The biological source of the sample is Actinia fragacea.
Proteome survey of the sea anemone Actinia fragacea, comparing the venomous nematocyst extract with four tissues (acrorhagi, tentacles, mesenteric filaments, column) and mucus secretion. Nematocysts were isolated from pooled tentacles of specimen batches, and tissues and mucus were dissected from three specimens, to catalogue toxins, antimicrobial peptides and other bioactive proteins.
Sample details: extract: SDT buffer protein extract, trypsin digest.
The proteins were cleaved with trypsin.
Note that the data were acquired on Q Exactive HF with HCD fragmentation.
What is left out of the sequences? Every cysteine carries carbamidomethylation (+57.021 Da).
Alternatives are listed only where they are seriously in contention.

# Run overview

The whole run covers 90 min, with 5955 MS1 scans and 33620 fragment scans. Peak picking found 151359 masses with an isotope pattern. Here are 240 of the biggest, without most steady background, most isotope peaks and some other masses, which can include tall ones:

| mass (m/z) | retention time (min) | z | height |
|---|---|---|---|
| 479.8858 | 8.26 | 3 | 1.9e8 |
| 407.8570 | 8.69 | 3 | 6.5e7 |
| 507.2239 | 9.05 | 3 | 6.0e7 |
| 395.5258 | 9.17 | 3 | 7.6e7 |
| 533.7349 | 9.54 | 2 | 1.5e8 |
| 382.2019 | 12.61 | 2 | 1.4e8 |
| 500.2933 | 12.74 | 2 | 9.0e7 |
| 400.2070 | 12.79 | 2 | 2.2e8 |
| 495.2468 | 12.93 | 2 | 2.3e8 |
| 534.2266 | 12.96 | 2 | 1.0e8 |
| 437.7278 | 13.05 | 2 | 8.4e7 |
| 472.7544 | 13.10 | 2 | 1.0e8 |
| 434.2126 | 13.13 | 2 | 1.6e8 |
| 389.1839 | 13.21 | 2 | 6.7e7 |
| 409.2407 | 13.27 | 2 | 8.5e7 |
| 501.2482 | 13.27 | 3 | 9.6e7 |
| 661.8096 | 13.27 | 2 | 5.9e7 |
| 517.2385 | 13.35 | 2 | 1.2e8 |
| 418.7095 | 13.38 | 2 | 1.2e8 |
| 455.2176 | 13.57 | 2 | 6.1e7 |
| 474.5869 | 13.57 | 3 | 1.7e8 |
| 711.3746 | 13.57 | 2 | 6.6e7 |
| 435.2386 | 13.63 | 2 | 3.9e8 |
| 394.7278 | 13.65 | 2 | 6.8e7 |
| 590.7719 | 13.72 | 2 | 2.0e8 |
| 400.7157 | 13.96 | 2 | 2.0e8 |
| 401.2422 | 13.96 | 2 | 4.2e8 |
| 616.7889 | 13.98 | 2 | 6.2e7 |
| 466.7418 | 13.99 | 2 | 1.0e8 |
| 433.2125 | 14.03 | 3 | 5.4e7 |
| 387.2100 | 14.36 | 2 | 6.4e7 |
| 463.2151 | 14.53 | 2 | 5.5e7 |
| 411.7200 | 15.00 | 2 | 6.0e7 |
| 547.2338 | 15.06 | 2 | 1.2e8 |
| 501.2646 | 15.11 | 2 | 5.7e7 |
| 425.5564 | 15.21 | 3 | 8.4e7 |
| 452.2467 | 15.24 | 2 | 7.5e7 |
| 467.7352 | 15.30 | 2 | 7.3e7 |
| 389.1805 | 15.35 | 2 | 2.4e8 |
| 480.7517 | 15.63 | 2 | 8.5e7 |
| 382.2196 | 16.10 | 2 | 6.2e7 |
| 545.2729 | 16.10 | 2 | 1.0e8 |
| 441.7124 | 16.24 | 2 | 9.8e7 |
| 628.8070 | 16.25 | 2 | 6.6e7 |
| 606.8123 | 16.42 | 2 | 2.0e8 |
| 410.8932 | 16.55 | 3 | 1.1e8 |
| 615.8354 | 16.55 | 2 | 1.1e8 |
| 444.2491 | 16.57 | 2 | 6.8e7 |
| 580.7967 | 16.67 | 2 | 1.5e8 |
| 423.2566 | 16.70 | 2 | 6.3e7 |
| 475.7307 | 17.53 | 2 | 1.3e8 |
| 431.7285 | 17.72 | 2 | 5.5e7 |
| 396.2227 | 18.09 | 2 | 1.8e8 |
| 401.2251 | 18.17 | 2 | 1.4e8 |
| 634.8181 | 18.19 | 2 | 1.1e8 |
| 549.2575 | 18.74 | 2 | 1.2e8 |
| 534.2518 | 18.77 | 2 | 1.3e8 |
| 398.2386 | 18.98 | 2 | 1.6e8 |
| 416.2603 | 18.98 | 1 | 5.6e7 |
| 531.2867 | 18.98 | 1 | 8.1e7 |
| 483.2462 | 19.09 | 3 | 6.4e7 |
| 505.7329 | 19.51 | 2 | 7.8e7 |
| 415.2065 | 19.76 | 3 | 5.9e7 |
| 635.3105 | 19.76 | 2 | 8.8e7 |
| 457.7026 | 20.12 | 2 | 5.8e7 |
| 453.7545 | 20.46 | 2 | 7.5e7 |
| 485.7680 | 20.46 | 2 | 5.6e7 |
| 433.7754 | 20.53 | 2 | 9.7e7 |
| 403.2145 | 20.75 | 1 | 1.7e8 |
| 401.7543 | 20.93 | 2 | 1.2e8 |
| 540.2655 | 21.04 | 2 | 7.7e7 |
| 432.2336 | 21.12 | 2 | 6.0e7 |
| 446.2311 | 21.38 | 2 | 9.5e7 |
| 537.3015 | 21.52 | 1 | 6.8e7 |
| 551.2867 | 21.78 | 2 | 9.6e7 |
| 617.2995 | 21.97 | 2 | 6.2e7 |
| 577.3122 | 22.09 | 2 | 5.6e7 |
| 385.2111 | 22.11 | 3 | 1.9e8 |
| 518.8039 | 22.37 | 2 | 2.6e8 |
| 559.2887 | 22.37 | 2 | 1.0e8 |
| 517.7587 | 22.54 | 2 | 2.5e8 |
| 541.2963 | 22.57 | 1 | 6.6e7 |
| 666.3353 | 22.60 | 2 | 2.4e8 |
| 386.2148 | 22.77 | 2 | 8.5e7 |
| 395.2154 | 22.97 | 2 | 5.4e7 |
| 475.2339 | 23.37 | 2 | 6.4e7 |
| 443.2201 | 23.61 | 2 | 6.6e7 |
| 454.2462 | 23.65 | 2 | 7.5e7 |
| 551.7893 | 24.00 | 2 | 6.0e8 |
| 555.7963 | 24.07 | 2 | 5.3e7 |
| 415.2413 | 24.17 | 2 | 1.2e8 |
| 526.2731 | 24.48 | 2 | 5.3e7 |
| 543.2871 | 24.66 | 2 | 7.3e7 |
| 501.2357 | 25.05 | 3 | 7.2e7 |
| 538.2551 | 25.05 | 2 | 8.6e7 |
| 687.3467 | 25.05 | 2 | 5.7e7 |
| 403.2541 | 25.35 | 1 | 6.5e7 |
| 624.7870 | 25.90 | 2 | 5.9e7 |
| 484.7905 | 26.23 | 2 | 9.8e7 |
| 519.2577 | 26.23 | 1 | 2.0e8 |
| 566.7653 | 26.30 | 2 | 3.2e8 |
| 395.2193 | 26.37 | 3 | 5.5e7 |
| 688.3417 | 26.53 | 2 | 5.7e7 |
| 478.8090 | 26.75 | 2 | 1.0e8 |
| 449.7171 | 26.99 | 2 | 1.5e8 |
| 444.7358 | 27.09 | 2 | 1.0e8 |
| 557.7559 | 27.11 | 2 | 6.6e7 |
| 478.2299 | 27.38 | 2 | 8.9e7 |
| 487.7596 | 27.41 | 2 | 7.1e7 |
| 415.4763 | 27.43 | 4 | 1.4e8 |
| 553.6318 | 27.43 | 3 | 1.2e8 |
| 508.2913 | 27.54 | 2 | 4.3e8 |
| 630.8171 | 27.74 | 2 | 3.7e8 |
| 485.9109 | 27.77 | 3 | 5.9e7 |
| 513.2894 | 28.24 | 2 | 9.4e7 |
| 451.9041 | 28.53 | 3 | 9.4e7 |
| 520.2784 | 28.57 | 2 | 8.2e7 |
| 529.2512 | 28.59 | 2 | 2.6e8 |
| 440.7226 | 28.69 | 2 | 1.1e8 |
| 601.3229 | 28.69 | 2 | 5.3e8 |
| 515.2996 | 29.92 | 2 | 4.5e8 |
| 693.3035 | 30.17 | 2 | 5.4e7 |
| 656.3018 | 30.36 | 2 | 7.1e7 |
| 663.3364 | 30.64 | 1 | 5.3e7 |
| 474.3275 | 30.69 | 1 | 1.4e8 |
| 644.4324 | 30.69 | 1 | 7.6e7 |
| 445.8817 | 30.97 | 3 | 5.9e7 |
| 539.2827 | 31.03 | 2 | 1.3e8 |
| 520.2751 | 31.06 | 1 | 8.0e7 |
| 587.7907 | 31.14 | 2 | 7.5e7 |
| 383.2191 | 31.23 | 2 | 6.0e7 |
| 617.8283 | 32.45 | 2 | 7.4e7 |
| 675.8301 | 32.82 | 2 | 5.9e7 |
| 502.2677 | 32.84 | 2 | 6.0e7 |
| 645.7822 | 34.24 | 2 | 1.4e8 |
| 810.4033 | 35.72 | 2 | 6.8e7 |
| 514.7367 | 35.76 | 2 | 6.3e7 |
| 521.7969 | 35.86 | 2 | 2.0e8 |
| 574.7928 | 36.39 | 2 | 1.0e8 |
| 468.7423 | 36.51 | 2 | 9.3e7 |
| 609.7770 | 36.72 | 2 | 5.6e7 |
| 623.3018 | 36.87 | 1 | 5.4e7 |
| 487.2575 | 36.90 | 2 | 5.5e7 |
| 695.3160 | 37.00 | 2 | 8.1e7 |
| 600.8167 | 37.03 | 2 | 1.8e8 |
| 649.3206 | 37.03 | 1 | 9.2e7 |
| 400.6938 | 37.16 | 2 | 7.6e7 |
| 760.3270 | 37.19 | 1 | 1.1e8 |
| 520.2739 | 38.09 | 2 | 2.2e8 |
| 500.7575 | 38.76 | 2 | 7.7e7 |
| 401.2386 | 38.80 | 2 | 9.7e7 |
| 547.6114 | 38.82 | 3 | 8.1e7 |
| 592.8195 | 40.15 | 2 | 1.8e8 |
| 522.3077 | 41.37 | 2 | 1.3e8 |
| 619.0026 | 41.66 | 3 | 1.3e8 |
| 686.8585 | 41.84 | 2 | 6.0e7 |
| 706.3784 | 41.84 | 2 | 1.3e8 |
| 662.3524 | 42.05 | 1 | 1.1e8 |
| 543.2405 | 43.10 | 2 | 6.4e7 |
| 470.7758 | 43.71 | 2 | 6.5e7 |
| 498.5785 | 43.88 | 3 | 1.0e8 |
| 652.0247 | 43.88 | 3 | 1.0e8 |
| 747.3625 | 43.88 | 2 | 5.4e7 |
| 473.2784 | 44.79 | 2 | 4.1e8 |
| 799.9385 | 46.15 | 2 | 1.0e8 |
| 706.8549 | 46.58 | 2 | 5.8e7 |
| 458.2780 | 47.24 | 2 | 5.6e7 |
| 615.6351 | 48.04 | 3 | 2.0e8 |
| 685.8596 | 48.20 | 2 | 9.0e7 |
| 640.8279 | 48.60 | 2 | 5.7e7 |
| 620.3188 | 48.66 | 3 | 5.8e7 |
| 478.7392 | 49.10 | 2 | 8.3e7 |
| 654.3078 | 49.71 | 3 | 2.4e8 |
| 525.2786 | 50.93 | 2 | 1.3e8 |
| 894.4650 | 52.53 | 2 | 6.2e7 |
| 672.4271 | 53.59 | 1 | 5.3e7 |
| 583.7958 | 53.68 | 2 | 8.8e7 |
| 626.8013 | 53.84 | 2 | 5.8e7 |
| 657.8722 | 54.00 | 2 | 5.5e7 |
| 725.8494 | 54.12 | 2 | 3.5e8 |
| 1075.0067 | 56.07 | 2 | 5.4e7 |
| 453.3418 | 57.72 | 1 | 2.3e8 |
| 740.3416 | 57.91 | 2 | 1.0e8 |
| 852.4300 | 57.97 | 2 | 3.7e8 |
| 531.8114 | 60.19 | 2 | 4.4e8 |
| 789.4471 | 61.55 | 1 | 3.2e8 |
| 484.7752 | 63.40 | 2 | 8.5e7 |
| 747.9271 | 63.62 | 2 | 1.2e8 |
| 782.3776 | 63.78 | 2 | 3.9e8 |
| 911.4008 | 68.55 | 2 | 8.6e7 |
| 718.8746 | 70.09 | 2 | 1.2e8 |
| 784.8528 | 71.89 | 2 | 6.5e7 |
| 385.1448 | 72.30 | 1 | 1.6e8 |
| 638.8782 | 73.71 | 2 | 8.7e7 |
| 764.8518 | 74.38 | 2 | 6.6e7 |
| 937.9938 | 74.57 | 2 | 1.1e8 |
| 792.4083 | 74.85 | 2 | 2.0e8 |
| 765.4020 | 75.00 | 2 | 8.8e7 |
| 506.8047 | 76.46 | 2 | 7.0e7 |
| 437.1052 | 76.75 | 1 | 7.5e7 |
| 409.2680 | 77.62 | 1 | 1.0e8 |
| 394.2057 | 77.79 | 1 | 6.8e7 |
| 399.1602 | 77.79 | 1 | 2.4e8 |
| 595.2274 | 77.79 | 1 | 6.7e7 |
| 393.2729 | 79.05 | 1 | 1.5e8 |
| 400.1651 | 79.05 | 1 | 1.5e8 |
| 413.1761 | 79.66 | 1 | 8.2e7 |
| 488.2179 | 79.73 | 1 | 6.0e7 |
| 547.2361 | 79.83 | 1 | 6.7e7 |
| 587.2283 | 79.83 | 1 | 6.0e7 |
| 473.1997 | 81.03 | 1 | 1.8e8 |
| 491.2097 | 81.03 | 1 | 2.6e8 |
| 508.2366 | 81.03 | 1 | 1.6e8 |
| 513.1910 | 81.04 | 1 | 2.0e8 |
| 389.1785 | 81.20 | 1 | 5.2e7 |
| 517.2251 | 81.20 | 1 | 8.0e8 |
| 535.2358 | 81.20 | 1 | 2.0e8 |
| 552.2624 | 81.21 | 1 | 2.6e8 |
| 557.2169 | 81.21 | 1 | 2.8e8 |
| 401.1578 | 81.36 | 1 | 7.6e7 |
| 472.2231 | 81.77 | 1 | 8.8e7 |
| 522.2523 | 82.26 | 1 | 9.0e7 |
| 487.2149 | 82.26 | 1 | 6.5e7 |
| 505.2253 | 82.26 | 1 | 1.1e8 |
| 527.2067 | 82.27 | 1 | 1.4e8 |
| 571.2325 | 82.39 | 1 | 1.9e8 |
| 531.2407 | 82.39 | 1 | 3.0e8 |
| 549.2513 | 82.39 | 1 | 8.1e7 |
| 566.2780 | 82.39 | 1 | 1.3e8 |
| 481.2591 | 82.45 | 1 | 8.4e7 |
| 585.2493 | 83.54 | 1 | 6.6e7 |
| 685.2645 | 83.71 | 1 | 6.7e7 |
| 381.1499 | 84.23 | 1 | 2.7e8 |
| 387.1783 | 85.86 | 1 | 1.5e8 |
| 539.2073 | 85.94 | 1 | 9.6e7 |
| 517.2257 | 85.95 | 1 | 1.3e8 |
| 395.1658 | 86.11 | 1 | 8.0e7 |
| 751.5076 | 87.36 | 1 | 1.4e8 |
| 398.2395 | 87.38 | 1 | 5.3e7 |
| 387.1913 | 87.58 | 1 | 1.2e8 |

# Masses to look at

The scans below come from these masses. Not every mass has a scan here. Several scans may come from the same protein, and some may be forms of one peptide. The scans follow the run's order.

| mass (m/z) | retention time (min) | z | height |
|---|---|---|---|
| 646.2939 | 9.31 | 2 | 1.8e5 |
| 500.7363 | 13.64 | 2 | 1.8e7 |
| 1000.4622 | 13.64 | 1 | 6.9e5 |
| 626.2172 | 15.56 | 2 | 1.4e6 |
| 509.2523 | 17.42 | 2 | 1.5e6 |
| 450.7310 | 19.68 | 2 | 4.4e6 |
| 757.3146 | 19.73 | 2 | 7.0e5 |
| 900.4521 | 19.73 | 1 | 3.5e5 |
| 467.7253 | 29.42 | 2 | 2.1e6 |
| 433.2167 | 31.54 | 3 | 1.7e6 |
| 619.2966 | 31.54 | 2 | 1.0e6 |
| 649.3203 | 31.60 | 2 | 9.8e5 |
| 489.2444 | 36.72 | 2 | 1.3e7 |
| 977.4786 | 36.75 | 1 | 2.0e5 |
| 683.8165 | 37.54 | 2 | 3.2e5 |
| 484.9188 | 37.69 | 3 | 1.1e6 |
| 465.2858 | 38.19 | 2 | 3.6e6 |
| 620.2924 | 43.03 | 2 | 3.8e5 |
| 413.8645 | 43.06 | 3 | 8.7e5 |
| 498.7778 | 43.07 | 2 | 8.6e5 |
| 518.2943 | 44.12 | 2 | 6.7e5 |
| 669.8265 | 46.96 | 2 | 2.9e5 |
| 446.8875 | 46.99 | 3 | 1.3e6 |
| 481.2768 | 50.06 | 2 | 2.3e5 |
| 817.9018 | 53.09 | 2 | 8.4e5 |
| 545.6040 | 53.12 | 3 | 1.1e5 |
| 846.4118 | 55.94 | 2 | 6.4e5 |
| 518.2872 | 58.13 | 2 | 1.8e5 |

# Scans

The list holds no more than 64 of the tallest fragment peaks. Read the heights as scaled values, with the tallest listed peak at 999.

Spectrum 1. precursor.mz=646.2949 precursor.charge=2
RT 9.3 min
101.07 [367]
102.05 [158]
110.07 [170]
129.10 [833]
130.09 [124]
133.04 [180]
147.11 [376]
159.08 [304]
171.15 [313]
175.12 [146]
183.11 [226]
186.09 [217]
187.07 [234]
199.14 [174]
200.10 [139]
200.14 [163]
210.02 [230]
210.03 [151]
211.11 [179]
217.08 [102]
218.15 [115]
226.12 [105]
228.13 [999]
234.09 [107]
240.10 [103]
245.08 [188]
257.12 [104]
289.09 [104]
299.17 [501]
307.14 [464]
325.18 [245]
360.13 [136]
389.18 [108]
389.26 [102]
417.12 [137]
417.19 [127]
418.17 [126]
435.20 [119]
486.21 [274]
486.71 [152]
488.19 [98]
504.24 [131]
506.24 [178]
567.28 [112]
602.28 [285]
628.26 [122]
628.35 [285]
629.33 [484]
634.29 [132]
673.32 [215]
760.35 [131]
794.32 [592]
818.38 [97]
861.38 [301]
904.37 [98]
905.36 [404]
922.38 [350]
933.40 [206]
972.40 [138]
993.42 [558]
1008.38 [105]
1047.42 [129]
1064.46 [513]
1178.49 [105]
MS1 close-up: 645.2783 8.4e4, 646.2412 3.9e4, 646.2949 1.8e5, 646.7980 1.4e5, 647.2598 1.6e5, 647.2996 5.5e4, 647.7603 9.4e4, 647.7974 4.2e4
Peptide: LNAAQCQAQCK
Assignment confidence: confident
From: Integrin beta (LOC116296725, A0A6P8I7I9, Actinia tenebrosa)
Assigned peaks:
101.07 → immonium Q
129.10 → y1-H2O
130.09 → y1-NH3
133.04 → immonium C(cam)
147.11 → y1
186.09 → int(NA)
200.10 → int(AQ)
200.14 → a2
211.11 → b2-NH3
228.13 → b2
257.12 → int(NAA)
289.09 → int(QC)
299.17 → b3
307.14 → y2
360.13 → int(AQC)
417.19 → y3-H2O
418.17 → y3-NH3
435.20 → y3
488.19 → int(AQCQ)
506.24 → y4
634.29 → y5
794.32 → y6
905.36 → y7-NH3
922.38 → y7
993.42 → y8
1047.42 → y9-NH3
1064.46 → y9
1178.49 → y10

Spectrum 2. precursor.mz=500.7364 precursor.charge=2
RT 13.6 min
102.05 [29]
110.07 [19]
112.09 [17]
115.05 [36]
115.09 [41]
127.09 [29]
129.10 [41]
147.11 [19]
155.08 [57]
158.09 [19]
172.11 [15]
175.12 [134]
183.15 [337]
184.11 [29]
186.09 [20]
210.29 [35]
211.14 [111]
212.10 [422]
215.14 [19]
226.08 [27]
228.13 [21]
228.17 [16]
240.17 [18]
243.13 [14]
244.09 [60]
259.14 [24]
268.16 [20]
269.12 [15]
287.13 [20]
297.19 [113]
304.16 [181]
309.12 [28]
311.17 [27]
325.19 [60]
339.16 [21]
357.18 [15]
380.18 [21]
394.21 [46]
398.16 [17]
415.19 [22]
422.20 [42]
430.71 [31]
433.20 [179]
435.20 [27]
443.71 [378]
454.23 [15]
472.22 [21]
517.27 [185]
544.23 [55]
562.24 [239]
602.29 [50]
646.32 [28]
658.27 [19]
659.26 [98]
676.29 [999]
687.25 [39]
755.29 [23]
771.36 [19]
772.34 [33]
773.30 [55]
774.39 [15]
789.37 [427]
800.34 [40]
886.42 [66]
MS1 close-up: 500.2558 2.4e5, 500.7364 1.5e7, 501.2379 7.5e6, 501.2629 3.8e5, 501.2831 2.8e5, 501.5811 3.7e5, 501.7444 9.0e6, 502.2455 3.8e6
Peptide: GGPLNEEER
Assignment confidence: confident
From: 14-3-3-like protein 2 (LOC116301142, A0A6P8IGQ7, Actinia tenebrosa)
Assigned peaks:
102.05 → immonium E
112.09 → immonium R-NH3
115.05 → b2
127.09 → int(GP-CO)
155.08 → int(GP)
158.09 → y1-NH3
175.12 → y1
183.15 → int(PL-CO)
184.11 → a3
211.14 → int(PL)
212.10 → b3
226.08 → int(NE-H2O)
228.13 → int(LN)
244.09 → int(NE)
268.16 → int(GPL)
287.13 → y2-NH3
297.19 → a4
304.16 → y2
325.19 → b4
339.16 → int(LNE-H2O)
357.18 → int(LNE)
415.19 → y3-H2O
422.20 → b5-NH3
433.20 → y3
435.20 → y7-NH3(2+)
443.71 → y7(2+)
454.23 → int(PLNE)
472.22 → y8(2+)
544.23 → y4-H2O
562.24 → y4
658.27 → y5-H2O
659.26 → y5-NH3
676.29 → y5
771.36 → y6-H2O
772.34 → y6-NH3
789.37 → y6
886.42 → y7

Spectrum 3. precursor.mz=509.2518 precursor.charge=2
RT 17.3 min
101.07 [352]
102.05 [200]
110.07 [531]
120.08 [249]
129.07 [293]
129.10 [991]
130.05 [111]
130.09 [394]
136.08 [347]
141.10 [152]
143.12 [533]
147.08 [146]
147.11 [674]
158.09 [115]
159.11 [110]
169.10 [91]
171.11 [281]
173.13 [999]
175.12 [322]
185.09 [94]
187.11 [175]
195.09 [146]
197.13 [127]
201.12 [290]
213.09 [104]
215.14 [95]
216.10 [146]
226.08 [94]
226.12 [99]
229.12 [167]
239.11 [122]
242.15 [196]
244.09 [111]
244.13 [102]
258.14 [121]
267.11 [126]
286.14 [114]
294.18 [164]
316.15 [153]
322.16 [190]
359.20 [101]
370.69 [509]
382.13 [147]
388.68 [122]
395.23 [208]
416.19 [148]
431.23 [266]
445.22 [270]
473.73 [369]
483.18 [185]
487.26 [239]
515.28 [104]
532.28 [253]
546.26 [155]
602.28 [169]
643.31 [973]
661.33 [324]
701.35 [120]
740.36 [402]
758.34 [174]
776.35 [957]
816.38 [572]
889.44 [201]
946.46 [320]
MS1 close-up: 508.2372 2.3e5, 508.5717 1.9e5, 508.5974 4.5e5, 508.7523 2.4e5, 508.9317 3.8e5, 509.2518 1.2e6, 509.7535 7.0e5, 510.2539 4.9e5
Peptide: AGLDEHTFK
Assignment confidence: confident
From: Guanylate cyclase (LOC116296150, A0A6P8HXB2, Actinia tenebrosa)
Assigned peaks:
101.07 → a2
102.05 → immonium E
110.07 → immonium H
120.08 → immonium F
129.07 → b2
129.10 → y1-H2O
130.09 → y1-NH3
143.12 → int(GL-CO)
147.11 → y1
171.11 → int(GL)
201.12 → int(LD-CO)
229.12 → int(LD)
239.11 → int(HT)
242.15 → b3
267.11 → int(EH)
286.14 → int(GLD)
294.18 → y2
322.16 → y5-H2O(2+)
382.13 → int(DEH)
388.68 → y6(2+)
395.23 → y3
445.22 → y7(2+)
473.73 → y8(2+)
483.18 → int(DEHT)
532.28 → y4
643.31 → y5-H2O
661.33 → y5
758.34 → y6-H2O
776.35 → y6
889.44 → y7
946.46 → y8

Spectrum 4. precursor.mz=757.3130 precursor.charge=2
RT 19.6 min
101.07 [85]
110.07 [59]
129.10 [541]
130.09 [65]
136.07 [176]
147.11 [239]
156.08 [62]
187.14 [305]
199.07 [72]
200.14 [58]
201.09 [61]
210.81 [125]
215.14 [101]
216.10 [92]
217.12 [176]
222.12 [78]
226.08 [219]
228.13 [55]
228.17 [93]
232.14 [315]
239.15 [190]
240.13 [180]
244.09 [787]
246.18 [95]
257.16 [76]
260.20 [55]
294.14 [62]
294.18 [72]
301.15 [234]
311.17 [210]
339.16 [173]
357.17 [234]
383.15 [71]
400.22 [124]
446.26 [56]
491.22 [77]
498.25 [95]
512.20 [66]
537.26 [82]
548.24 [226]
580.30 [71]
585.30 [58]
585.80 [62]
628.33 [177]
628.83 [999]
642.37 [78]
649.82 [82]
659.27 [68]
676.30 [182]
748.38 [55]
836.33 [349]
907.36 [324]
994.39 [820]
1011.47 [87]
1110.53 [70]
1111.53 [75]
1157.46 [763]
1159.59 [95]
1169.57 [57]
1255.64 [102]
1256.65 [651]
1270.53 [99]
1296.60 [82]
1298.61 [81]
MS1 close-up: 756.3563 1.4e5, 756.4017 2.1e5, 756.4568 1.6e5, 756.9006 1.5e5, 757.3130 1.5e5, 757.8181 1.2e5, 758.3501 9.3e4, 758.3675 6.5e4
Peptide: ENIYSACQGGSDGR
Assignment confidence: probable
From: Guanylate cyclase (LOC116296150, A0A6P8HXB2, Actinia tenebrosa)
Assigned peaks:
101.07 → immonium Q
136.07 → immonium Y
200.14 → int(NI-CO)
216.10 → a2
226.08 → b2-H2O
228.13 → int(NI)
232.14 → y2
244.09 → b2
339.16 → b3-H2O
357.17 → b3
491.22 → y5
548.24 → y6
659.27 → y7-NH3
676.30 → y7
836.33 → y8
907.36 → y9
994.39 → y10
1157.46 → y11
1270.53 → y12

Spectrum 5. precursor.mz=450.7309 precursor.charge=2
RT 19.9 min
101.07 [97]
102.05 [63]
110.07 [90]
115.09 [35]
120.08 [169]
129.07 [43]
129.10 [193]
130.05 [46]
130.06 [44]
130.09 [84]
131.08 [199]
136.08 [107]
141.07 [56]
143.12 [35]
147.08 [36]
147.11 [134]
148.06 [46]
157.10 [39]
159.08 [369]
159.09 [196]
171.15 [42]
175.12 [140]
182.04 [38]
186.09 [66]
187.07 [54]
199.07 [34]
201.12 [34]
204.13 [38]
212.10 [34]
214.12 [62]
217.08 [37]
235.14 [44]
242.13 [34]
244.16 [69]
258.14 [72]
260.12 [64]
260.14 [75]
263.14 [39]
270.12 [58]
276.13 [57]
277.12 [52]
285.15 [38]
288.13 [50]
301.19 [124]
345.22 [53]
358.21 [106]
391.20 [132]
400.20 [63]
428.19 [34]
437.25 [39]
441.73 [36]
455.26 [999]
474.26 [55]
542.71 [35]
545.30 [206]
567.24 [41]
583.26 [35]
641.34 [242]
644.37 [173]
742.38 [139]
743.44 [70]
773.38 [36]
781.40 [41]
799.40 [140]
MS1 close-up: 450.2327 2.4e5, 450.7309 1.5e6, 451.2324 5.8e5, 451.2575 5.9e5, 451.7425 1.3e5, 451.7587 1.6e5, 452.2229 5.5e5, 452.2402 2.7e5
Peptide: TGTWPGGPK
Assignment confidence: confident
From: Guanylate cyclase (LOC116296150, A0A6P8HXB2, Actinia tenebrosa)
Assigned peaks:
129.10 → y1-H2O
130.09 → y1-NH3
131.08 → a2
141.07 → b2-H2O
147.11 → y1
159.08 → b2
159.09 → immonium W
212.10 → int(PGG)
244.16 → y2
260.12 → b3
260.14 → int(TW-CO)
270.12 → int(TW-H2O)
288.13 → int(TW)
301.19 → y3
358.21 → y4
391.20 → y8-H2O(2+)
428.19 → b4-H2O
441.73 → p-H2O(2+)
455.26 → y5
641.34 → y6
742.38 → y7
781.40 → y8-H2O
799.40 → y8

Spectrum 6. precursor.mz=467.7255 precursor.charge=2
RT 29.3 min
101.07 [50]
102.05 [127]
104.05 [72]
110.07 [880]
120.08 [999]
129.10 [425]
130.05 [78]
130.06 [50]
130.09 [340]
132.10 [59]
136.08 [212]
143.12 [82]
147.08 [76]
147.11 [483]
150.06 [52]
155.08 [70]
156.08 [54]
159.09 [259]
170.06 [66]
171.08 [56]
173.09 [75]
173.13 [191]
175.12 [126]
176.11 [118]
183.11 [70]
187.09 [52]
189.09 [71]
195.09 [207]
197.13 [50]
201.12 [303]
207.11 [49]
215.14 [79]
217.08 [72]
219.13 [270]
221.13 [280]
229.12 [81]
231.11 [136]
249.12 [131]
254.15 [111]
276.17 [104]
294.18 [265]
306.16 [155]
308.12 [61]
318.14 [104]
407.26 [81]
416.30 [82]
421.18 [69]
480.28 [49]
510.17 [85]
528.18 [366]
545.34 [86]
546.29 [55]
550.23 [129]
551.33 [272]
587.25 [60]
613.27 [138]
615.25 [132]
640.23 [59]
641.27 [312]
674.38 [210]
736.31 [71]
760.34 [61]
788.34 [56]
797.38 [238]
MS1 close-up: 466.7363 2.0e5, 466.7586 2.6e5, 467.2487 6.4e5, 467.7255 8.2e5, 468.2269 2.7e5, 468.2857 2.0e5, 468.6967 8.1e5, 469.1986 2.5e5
Peptide: HGMSDLFK
Assignment confidence: confident
From: Guanylate cyclase (LOC116296150, A0A6P8HXB2, Actinia tenebrosa)
Assigned peaks:
104.05 → immonium M
110.07 → immonium H
120.08 → immonium F
129.10 → y1-H2O
130.09 → y1-NH3
147.11 → y1
195.09 → b2
201.12 → int(DL-CO)
229.12 → int(DL)
276.17 → y2-H2O
294.18 → y2
308.12 → b3-H2O
407.26 → y3
510.17 → b5-H2O
528.18 → b5
613.27 → a6
641.27 → b6
760.34 → a7
788.34 → b7
797.38 → y7

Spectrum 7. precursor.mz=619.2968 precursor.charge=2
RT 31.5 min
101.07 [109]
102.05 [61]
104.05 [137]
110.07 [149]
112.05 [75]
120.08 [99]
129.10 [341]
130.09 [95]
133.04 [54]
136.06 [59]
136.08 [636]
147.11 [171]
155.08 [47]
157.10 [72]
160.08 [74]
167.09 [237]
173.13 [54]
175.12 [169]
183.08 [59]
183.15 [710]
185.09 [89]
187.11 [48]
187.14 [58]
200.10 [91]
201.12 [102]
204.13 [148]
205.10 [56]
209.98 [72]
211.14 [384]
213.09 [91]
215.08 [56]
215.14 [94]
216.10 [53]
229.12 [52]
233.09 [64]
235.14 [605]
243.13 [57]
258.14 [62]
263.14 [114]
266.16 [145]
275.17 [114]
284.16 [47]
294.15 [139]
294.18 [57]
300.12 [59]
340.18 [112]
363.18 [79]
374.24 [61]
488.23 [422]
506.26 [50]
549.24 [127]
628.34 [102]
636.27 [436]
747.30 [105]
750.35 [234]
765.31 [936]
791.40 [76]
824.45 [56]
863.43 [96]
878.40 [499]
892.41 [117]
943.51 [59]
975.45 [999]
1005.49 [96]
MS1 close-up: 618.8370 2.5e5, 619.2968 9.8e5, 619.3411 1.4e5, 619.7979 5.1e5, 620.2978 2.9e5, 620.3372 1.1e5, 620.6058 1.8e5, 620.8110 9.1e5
Peptide: YVPLESGEGMR
Assignment confidence: confident
From: Electron transfer flavoprotein-ubiquinone oxidoreductase (LOC116286884, A0A6P8H0X8, Actinia tenebrosa)
Assigned peaks:
102.05 → immonium E
104.05 → immonium M
136.08 → immonium Y
175.12 → y1
183.15 → int(PL-CO)
211.14 → int(PL)
215.14 → int(LE-CO)
235.14 → a2
243.13 → int(LE)
263.14 → b2
340.18 → int(PLE)
363.18 → y3
488.23 → y9(2+)
549.24 → y5
636.27 → y6
747.30 → y7-H2O
765.31 → y7
878.40 → y8
975.45 → y9

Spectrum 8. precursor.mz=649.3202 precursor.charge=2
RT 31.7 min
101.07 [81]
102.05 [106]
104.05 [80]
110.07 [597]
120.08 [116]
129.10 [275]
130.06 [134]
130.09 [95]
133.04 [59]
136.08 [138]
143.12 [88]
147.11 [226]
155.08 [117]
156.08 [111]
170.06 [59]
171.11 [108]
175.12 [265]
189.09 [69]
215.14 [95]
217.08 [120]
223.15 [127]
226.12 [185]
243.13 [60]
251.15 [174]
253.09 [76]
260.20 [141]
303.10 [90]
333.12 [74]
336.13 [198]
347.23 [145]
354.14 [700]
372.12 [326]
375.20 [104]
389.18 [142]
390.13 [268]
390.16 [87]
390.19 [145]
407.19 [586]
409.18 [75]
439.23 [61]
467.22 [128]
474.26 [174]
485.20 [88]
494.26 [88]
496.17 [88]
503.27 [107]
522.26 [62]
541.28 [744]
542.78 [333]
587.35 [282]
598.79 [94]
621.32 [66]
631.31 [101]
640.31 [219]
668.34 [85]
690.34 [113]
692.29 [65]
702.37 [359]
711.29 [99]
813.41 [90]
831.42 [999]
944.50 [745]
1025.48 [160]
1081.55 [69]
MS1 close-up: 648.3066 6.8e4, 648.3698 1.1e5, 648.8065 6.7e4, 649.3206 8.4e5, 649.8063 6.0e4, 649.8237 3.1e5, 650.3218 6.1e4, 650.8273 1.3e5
Peptide: TDHLEDIVAER
Assignment confidence: confident
From: Guanylate cyclase (LOC116296150, A0A6P8HXB2, Actinia tenebrosa)
Assigned peaks:
102.05 → immonium E
110.07 → immonium H
143.12 → int(VA-CO)
171.11 → int(VA)
175.12 → y1
189.09 → a2
215.14 → int(LE-CO)
217.08 → b2
223.15 → int(HL-CO)
243.13 → int(LE)
251.15 → int(HL)
253.09 → int(DH)
336.13 → b3-H2O
354.14 → b3
375.20 → y3
439.23 → a4
467.22 → b4
474.26 → y4
541.28 → y9(2+)
587.35 → y5
598.79 → y10(2+)
640.31 → p-H2O(2+)
702.37 → y6
711.29 → b6
813.41 → y7-H2O
831.42 → y7
944.50 → y8
1081.55 → y9

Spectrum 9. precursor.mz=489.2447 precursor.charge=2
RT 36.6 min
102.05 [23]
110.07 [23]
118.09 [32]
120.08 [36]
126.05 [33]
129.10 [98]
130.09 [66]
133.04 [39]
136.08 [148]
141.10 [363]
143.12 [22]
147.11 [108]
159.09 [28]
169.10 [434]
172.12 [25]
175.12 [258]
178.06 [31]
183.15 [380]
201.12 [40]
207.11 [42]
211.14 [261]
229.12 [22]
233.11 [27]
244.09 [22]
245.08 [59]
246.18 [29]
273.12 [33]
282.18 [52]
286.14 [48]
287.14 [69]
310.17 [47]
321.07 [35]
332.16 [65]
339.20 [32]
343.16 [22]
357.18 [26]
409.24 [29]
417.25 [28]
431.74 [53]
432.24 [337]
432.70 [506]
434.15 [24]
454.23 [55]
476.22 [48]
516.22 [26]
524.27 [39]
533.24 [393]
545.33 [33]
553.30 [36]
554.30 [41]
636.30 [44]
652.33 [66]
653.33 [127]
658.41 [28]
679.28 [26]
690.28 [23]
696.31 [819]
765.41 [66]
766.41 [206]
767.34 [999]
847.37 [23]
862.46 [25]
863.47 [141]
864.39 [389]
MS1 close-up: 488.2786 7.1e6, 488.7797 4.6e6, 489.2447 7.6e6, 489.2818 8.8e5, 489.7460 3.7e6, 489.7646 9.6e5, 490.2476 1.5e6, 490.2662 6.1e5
Peptide: LPAYGWDR
Assignment confidence: confident
From: Guanylate cyclase (LOC116296150, A0A6P8HXB2, Actinia tenebrosa)
Assigned peaks:
136.08 → immonium Y
141.10 → int(PA-CO)
159.09 → immonium W
169.10 → int(PA)
175.12 → y1
183.15 → a2
211.14 → b2
273.12 → y2-NH3
282.18 → b3
332.16 → int(PAY)
432.70 → y7(2+)
476.22 → y3
516.22 → y4-NH3
533.24 → y4
679.28 → y5-NH3
690.28 → int(PAYGWD)
696.31 → y5
767.34 → y6
847.37 → y7-NH3
864.39 → y7

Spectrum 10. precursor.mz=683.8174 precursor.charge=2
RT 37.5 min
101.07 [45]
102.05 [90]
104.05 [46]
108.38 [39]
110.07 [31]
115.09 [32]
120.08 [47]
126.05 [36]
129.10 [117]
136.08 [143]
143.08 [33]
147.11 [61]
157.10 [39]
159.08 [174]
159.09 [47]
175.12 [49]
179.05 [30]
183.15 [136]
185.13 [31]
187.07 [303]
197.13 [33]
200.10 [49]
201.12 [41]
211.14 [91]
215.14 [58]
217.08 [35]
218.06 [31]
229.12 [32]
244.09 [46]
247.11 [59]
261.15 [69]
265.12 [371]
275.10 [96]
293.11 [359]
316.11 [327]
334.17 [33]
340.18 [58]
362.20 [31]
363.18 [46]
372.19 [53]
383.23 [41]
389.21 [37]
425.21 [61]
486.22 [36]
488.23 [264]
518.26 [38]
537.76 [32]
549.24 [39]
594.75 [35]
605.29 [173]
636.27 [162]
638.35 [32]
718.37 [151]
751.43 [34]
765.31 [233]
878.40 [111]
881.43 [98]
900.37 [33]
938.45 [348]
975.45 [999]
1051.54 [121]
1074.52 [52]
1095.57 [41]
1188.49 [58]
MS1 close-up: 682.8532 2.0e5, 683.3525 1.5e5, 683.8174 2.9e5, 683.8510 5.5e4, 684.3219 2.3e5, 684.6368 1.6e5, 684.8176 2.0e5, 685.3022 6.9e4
Relative to scan 7, this peptide measures about 129.04 Da heavier. Recurring here: that scan's y1, y3, y5, y6, y7, y8, y9 and y9(2+).
Peptide: EYVPLESGEGMR
Assignment confidence: confident
From: Electron transfer flavoprotein-ubiquinone oxidoreductase (LOC116286884, A0A6P8H0X8, Actinia tenebrosa)
Assigned peaks:
102.05 → a1
104.05 → immonium M
136.08 → immonium Y
159.08 → int(GE-CO)
175.12 → y1
183.15 → int(PL-CO)
187.07 → int(GE)
197.13 → int(VP)
211.14 → int(PL)
217.08 → int(ES)
244.09 → int(GEG)
265.12 → a2
275.10 → b2-H2O
293.11 → b2
340.18 → int(PLE)
363.18 → y3
488.23 → y9(2+)
537.76 → y10(2+)
549.24 → y5
636.27 → y6
765.31 → y7
878.40 → y8
975.45 → y9
1074.52 → y10

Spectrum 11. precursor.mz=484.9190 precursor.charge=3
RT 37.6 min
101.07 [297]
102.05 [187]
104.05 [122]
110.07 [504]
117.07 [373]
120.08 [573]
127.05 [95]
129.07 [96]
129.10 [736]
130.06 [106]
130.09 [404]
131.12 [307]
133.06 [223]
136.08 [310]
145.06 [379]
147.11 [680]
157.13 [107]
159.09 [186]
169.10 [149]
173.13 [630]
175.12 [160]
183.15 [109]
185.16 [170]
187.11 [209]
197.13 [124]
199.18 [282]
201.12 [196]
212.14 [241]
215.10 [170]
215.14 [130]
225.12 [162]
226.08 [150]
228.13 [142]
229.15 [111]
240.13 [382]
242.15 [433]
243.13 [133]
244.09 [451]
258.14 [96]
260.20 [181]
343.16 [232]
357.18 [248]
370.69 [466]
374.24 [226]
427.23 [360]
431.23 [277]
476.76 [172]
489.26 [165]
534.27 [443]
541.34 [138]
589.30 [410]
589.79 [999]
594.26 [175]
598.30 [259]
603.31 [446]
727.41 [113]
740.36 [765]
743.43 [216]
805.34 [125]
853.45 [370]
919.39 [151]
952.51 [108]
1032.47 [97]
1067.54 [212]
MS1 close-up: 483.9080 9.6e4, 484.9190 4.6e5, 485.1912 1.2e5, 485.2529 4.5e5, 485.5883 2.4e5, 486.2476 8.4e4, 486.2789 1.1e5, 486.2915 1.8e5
Peptide: GSLQDVLHNDNLK
Assignment confidence: confident
From: Guanylate cyclase (LOC116296150, A0A6P8HXB2, Actinia tenebrosa)
Assigned peaks:
101.07 → immonium Q
110.07 → immonium H
117.07 → a2
127.05 → b2-H2O
129.10 → y1-H2O
130.09 → y1-NH3
145.06 → b2
147.11 → y1
173.13 → int(SL-CO)
187.11 → int(DV-CO)
201.12 → int(SL)
215.10 → int(DV)
228.13 → int(NL)
240.13 → b3-H2O
242.15 → int(LQ)
244.09 → int(QD)
258.14 → b3
260.20 → y2
343.16 → int(QDV)
357.18 → int(LQD)
370.69 → y6(2+)
374.24 → y3
427.23 → y7(2+)
476.76 → y8(2+)
489.26 → y4
534.27 → y9(2+)
589.30 → y10-H2O(2+)
589.79 → y10-NH3(2+)
598.30 → y10(2+)
603.31 → y5
740.36 → y6
853.45 → y7
952.51 → y8
1067.54 → y9

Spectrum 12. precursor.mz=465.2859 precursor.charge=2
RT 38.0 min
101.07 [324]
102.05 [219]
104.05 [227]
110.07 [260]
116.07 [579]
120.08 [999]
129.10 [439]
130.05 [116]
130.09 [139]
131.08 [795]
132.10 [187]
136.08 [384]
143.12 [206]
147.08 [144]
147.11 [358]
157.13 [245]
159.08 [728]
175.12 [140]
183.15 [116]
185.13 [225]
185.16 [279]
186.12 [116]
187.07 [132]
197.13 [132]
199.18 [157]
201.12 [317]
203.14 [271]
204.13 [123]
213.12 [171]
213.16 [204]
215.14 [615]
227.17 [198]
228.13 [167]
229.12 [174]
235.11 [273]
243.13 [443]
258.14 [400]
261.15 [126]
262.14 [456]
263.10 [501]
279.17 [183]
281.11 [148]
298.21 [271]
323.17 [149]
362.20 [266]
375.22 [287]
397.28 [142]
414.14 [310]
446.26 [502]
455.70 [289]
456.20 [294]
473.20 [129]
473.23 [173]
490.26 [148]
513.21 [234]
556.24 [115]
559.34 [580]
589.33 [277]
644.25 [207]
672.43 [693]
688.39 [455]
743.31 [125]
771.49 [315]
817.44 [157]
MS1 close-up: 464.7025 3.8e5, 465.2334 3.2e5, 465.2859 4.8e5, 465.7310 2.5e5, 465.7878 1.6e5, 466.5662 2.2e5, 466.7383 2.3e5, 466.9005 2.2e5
Peptide: SAVLIAIDK
Assignment confidence: confident
From: Guanylate cyclase (LOC116296150, A0A6P8HXB2, Actinia tenebrosa)
Assigned peaks:
129.10 → y1-H2O
130.09 → y1-NH3
131.08 → a2
147.11 → y1
159.08 → b2
258.14 → b3
262.14 → y2
298.21 → int(LIA)
375.22 → y3
397.28 → int(AVLI)
446.26 → y4
559.34 → y5
672.43 → y6
771.49 → y7

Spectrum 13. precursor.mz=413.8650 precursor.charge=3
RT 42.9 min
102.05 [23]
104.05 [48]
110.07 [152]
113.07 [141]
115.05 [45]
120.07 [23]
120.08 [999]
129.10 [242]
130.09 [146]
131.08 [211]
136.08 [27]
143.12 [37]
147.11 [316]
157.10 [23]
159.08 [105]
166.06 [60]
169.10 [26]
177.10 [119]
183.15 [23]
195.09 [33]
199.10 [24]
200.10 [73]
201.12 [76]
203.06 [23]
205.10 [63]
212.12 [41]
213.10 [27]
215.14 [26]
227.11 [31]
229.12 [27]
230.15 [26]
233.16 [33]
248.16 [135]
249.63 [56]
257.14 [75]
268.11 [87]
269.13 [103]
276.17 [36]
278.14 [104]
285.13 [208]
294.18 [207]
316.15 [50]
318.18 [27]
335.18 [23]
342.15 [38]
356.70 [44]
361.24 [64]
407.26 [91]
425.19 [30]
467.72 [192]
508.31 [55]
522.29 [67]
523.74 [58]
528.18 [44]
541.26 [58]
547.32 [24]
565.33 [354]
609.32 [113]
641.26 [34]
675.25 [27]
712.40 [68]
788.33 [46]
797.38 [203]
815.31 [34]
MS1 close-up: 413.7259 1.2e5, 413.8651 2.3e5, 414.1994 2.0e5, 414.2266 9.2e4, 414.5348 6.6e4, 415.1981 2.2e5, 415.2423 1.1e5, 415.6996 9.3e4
Against scan 6, the neutral mass is about 305.14 Da heavier. Shared peaks include that scan's y1, y2, y3 and y7.
Peptide: GTFHGMSDLFK
Assignment confidence: confident
From: Guanylate cyclase (LOC116296150, A0A6P8HXB2, Actinia tenebrosa)
Assigned peaks:
104.05 → immonium M
110.07 → immonium H
120.08 → immonium F
129.10 → y1-H2O
130.09 → y1-NH3
131.08 → a2
147.11 → y1
159.08 → b2
195.09 → int(HG)
201.12 → int(DL-CO)
203.06 → int(SD)
213.10 → b4-H2O(2+)
229.12 → int(DL)
257.14 → int(FH-CO)
276.17 → y2-H2O
285.13 → int(FH)
294.18 → y2
316.15 → int(SDL)
342.15 → int(FHG)
407.26 → y3
425.19 → b4-H2O
467.72 → y8(2+)
522.29 → y4
541.26 → y9(2+)
609.32 → y5
797.38 → y7
815.31 → b8-H2O

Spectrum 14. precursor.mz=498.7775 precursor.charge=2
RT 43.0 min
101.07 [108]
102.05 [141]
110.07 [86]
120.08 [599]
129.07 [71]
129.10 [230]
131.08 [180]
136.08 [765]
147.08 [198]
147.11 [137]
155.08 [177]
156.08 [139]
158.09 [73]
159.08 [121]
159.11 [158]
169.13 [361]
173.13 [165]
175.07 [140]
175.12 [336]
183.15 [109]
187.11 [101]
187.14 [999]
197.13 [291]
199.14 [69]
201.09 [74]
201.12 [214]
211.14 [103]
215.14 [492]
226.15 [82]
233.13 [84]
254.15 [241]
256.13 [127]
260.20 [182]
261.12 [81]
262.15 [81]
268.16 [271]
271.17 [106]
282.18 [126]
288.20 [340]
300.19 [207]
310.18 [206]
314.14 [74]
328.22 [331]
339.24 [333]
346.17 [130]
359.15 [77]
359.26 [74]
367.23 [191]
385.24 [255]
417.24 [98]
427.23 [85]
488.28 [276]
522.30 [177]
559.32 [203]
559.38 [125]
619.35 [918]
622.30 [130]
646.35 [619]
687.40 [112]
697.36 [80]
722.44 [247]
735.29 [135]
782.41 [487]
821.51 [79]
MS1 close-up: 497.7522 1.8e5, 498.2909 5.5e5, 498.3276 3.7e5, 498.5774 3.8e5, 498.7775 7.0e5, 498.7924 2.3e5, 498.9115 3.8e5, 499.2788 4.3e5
Peptide: TLYPTFVR
Assignment confidence: probable
From: Guanylate cyclase (LOC116296150, A0A6P8HXB2, Actinia tenebrosa)
Assigned peaks:
120.08 → immonium F
136.08 → immonium Y
158.09 → y1-NH3
175.12 → y1
187.14 → a2
197.13 → b2-H2O
215.14 → b2
310.18 → y5(2+)
346.17 → int(PTF)
522.30 → y4
619.35 → y5
782.41 → y6

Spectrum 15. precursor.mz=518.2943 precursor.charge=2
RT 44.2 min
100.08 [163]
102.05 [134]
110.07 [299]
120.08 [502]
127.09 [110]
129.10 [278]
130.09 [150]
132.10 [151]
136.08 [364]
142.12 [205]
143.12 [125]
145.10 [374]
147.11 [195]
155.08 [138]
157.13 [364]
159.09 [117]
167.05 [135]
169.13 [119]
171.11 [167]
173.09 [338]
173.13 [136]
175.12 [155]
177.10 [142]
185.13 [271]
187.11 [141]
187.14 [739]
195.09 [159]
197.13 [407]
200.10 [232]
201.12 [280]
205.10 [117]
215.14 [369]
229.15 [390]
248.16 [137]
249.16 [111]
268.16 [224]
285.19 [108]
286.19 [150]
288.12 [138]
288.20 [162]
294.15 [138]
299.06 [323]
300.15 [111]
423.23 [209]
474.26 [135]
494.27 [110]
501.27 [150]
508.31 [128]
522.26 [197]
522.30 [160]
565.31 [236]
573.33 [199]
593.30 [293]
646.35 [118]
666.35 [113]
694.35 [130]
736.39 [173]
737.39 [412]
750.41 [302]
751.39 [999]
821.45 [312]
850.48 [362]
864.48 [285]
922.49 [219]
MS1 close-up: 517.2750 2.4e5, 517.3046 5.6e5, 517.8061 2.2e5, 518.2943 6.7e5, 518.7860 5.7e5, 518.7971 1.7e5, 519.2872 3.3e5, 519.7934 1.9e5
Peptide: ITADLVGHPL
Assignment confidence: confident
From: Guanylate cyclase (LOC116296150, A0A6P8HXB2, Actinia tenebrosa)
Assigned peaks:
110.07 → immonium H
132.10 → y1
187.14 → a2
197.13 → b2-H2O
215.14 → b2
229.15 → y2
268.16 → b3-H2O
288.12 → int(TAD)
294.15 → int(VGH)
300.15 → int(ADL)
423.23 → y4
522.30 → y5
750.41 → y7
821.45 → y8
922.49 → y9

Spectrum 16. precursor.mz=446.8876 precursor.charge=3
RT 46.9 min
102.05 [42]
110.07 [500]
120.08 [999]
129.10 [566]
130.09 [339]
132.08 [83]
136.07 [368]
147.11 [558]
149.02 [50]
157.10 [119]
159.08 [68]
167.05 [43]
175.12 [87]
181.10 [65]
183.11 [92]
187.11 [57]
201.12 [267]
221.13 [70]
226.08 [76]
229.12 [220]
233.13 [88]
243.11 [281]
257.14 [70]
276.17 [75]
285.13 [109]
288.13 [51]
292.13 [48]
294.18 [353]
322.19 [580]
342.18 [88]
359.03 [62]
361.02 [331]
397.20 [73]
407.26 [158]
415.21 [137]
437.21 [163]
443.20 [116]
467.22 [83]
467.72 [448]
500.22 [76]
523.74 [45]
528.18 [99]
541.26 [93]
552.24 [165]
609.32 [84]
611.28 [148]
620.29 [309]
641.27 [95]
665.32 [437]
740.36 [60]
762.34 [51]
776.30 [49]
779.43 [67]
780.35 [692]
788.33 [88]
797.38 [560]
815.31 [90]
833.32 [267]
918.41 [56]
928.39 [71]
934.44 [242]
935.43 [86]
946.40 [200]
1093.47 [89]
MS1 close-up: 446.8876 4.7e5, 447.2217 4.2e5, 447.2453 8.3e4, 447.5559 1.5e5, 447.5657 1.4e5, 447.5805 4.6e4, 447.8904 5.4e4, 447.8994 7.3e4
Relative to scan 13, the neutral mass is about 99.07 Da heavier. Shared peaks include that scan's y1, y2, y3, y5, y7, y8(2+) and y9(2+).
Peptide: VGTFHGMSDLFK
Assignment confidence: confident
From: Guanylate cyclase (LOC116296150, A0A6P8HXB2, Actinia tenebrosa)
Assigned peaks:
110.07 → immonium H
120.08 → immonium F
129.10 → a2
130.09 → y1-NH3
147.11 → y1
157.10 → b2
159.08 → int(GT)
201.12 → int(DL-CO)
229.12 → int(DL)
257.14 → int(FH-CO)
276.17 → y2-H2O
285.13 → int(FH)
294.18 → y2
407.26 → y3
443.20 → int(GTFH)
467.72 → y8(2+)
541.26 → y9(2+)
609.32 → y5
611.28 → y11-H2O(2+)
620.29 → y11(2+)
740.36 → y6
797.38 → y7
934.44 → y8

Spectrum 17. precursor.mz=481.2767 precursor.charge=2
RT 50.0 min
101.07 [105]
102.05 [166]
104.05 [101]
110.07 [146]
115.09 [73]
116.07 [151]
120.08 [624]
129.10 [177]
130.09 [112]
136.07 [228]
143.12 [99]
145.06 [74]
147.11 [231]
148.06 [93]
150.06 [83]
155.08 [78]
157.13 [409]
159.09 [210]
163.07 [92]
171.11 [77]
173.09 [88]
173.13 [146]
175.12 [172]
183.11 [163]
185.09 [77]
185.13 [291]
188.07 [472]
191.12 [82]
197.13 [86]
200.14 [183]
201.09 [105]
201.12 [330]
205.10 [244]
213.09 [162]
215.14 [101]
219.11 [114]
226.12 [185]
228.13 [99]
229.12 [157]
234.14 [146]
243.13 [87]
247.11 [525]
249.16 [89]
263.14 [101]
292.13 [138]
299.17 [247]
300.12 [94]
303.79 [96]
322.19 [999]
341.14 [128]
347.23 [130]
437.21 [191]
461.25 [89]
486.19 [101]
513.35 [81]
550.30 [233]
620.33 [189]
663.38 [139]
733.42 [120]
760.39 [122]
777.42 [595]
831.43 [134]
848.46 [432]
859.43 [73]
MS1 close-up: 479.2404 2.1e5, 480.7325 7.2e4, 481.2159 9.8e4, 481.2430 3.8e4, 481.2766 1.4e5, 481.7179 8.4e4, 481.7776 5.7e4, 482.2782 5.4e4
Peptide: IANLIDFR
Assignment confidence: confident
From: Guanylate cyclase (LOC116296150, A0A6P8HXB2, Actinia tenebrosa)
Assigned peaks:
120.08 → immonium F
157.13 → a2
175.12 → y1
185.13 → b2
299.17 → b3
322.19 → y2
437.21 → y3
550.30 → y4
663.38 → y5
760.39 → y6-NH3
777.42 → y6
831.43 → y7-NH3
848.46 → y7

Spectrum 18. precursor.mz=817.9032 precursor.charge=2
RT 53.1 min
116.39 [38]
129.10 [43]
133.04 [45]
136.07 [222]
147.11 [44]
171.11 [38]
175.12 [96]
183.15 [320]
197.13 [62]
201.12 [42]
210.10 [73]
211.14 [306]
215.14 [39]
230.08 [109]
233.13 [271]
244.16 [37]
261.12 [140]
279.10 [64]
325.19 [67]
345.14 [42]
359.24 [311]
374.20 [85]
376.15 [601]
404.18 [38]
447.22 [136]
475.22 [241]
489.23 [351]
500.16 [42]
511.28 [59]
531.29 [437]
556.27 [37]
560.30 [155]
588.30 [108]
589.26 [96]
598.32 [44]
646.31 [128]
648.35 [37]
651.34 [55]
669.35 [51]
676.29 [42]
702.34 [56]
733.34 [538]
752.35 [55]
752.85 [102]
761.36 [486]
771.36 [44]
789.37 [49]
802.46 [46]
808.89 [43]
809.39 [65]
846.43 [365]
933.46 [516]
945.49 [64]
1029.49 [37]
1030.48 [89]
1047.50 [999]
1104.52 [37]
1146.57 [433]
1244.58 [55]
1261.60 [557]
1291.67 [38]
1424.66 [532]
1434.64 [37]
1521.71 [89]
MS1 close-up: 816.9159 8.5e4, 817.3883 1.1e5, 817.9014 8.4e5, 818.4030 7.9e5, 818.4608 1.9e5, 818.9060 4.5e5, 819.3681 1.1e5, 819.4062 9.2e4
Peptide: LPYDVNSLSDGDLAR
Assignment confidence: confident
From: Lamina-associated polypeptide 2-like isoform X1 (LOC116301086, A0A6P8IGT1, Actinia tenebrosa)
Assigned peaks:
136.07 → immonium Y
175.12 → y1
183.15 → a2
201.12 → int(SL)
211.14 → b2
233.13 → int(PY-CO)
261.12 → int(PY)
279.10 → int(YD)
359.24 → y3
374.20 → b3
376.15 → int(PYD)
475.22 → int(PYDV)
489.23 → b4
531.29 → y5
560.30 → a5
588.30 → b5
589.26 → int(PYDVN)
646.31 → y6
676.29 → int(PYDVNS)
702.34 → b6
733.34 → y7
752.35 → y14-H2O(2+)
752.85 → y14-NH3(2+)
761.36 → y14(2+)
771.36 → b7-H2O
789.37 → b7
808.89 → p-H2O(2+)
809.39 → p-NH3(2+)
846.43 → y8
933.46 → y9
1029.49 → y10-H2O
1030.48 → y10-NH3
1047.50 → y10
1104.52 → b10
1146.57 → y11
1244.58 → y12-NH3
1261.60 → y12
1424.66 → y13
1521.71 → y14

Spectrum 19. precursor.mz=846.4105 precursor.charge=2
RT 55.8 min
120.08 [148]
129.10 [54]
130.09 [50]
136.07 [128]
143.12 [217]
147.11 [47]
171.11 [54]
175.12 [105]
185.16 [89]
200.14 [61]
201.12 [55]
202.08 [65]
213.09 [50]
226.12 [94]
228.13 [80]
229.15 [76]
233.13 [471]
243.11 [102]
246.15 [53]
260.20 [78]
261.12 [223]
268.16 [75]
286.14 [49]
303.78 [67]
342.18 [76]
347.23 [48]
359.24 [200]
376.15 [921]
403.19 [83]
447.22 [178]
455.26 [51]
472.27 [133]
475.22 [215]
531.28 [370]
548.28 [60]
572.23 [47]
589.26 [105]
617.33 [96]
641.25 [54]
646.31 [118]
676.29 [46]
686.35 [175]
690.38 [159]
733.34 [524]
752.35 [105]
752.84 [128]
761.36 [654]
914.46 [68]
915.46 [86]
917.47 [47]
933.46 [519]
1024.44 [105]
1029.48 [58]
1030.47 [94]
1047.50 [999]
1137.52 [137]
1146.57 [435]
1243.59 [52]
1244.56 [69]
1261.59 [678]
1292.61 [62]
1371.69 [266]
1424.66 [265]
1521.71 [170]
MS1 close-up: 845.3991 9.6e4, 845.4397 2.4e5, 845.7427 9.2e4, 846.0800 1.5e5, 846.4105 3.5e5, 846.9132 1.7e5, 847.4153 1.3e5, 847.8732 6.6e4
Relative to scan 18, the neutral mass is about 57.01 Da heavier. The peaks in common include scan 18's y7, y9, y10, y11, y12, y13, y14 and y14(2+). Moved by the same mass: that scan's b2 to 268.16 (b3 here).
Peptide: GLPYDVNSLSDGDLAR
Assignment confidence: confident
From: Lamina-associated polypeptide 2-like isoform X1 (LOC116301086, A0A6P8IGT1, Actinia tenebrosa)
Assigned peaks:
136.07 → immonium Y
143.12 → a2
171.11 → b2
175.12 → y1
201.12 → int(SL)
202.08 → int(NS)
233.13 → int(PY-CO)
246.15 → y2
261.12 → int(PY)
268.16 → b3
286.14 → int(GDL)
359.24 → y3
376.15 → int(PYD)
475.22 → int(PYDV)
531.28 → y5
589.26 → int(PYDVN)
646.31 → y6
676.29 → int(PYDVNS)
733.34 → y7
752.35 → y14-H2O(2+)
752.84 → y14-NH3(2+)
761.36 → y14(2+)
933.46 → y9
1029.48 → b10-NH3
1030.47 → y10-NH3
1047.50 → y10
1146.57 → y11
1243.59 → y12-H2O
1244.56 → y12-NH3
1261.59 → y12
1424.66 → y13
1521.71 → y14

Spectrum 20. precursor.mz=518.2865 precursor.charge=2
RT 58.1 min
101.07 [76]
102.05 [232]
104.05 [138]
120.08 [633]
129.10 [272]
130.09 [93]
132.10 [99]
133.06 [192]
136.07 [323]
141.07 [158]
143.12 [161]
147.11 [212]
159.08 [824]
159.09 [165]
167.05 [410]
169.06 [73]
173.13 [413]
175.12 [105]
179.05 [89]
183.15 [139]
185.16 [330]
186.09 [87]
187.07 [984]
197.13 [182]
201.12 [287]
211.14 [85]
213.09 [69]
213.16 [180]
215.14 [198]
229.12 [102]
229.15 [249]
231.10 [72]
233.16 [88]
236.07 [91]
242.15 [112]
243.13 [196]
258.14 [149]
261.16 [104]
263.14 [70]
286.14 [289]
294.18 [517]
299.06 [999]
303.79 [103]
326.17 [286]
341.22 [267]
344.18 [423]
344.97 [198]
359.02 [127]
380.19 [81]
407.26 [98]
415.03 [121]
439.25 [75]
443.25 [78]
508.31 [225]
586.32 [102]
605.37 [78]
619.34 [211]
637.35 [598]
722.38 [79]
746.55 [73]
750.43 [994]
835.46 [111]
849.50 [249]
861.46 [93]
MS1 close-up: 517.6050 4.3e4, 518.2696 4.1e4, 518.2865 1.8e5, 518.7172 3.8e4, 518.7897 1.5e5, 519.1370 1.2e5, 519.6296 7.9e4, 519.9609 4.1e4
Peptide: DAVIETIFK
Assignment confidence: confident
From: Uncharacterized protein LOC116296472 (LOC116296472, A0A6P8I5T8, Actinia tenebrosa)
Assigned peaks:
102.05 → immonium E
120.08 → immonium F
129.10 → y1-H2O
130.09 → y1-NH3
147.11 → y1
159.08 → a2
169.06 → b2-H2O
185.16 → int(VI-CO)
187.07 → b2
197.13 → int(TI-H2O)
213.09 → int(ET-H2O)
213.16 → int(VI)
215.14 → int(TI)
231.10 → int(ET)
233.16 → int(IF-CO)
243.13 → int(IE)
258.14 → a3
261.16 → int(IF)
286.14 → b3
294.18 → y2
326.17 → int(IET-H2O)
344.18 → int(IET)
407.26 → y3
443.25 → int(VIET)
508.31 → y4
619.34 → y5-H2O
637.35 → y5
750.43 → y6
849.50 → y7

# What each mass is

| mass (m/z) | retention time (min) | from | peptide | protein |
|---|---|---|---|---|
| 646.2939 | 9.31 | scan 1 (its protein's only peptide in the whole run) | LNAAQCQAQCK | Integrin beta (A0A6P8I7I9) (rests on one peptide) |
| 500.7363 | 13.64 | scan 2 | GGPLNEEER | 14-3-3-like protein 2 (A0A6P8IGQ7) |
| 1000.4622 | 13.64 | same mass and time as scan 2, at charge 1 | GGPLNEEER | 14-3-3-like protein 2 (A0A6P8IGQ7) |
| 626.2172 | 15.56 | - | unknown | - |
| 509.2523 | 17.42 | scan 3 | AGLDEHTFK | Guanylate cyclase (A0A6P8HXB2) |
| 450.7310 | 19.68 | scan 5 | TGTWPGGPK | Guanylate cyclase (A0A6P8HXB2) |
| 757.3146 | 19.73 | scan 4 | ENIYSACQGGSDGR | Guanylate cyclase (A0A6P8HXB2) |
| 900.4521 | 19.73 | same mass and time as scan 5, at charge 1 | TGTWPGGPK | Guanylate cyclase (A0A6P8HXB2) |
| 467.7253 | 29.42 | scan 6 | HGMSDLFK | Guanylate cyclase (A0A6P8HXB2) |
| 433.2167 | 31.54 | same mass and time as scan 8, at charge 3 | TDHLEDIVAER | Guanylate cyclase (A0A6P8HXB2) |
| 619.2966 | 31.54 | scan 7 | YVPLESGEGMR | Electron transfer flavoprotein-ubiquinone oxidoreductase (A0A6P8H0X8) |
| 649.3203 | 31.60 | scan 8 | TDHLEDIVAER | Guanylate cyclase (A0A6P8HXB2) |
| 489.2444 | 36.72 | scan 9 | LPAYGWDR | Guanylate cyclase (A0A6P8HXB2) |
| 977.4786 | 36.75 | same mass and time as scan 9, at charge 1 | LPAYGWDR | Guanylate cyclase (A0A6P8HXB2) |
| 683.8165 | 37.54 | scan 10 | EYVPLESGEGMR | Electron transfer flavoprotein-ubiquinone oxidoreductase (A0A6P8H0X8) |
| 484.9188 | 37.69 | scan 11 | GSLQDVLHNDNLK | Guanylate cyclase (A0A6P8HXB2) |
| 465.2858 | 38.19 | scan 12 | SAVLIAIDK | Guanylate cyclase (A0A6P8HXB2) |
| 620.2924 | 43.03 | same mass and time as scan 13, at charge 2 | GTFHGMSDLFK | Guanylate cyclase (A0A6P8HXB2) |
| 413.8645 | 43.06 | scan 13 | GTFHGMSDLFK | Guanylate cyclase (A0A6P8HXB2) |
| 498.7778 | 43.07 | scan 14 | TLYPTFVR | Guanylate cyclase (A0A6P8HXB2) |
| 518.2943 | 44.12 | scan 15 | ITADLVGHPL | Guanylate cyclase (A0A6P8HXB2) |
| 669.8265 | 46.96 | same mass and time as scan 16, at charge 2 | VGTFHGMSDLFK | Guanylate cyclase (A0A6P8HXB2) |
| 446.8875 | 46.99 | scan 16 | VGTFHGMSDLFK | Guanylate cyclase (A0A6P8HXB2) |
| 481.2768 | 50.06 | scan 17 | IANLIDFR | Guanylate cyclase (A0A6P8HXB2) |
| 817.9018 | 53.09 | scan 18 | LPYDVNSLSDGDLAR | Lamina-associated polypeptide 2-like isoform X1 (A0A6P8IGT1) |
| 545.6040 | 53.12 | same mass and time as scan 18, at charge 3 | LPYDVNSLSDGDLAR | Lamina-associated polypeptide 2-like isoform X1 (A0A6P8IGT1) |
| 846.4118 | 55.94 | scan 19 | GLPYDVNSLSDGDLAR | Lamina-associated polypeptide 2-like isoform X1 (A0A6P8IGT1) |
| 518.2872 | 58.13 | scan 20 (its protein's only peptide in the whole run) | DAVIETIFK | Uncharacterized protein LOC116296472 (A0A6P8I5T8) (rests on one peptide) |

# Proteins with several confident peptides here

- Scans 3, 4, 5, 6, 8, 9, 11, 12, 13, 14, 15, 16 and 17: 13 peptides of Guanylate cyclase (LOC116296150, A0A6P8HXB2, Actinia tenebrosa). These scans cover residues 53-61, 64-72, 100-107, 153-160, 162-173, 176-183, 275-288, 607-619, 757-766, 815-825 and 1059-1067 of its 1067 residues.
- Scans 7 and 10: 2 peptides of Electron transfer flavoprotein-ubiquinone oxidoreductase (LOC116286884, A0A6P8H0X8, Actinia tenebrosa). These scans cover residues 563-574 of its 613 residues.
- Scans 18 and 19: 2 peptides of Lamina-associated polypeptide 2-like isoform X1 (LOC116301086, A0A6P8IGT1, Actinia tenebrosa). These scans cover residues 89-104 of its 306 residues.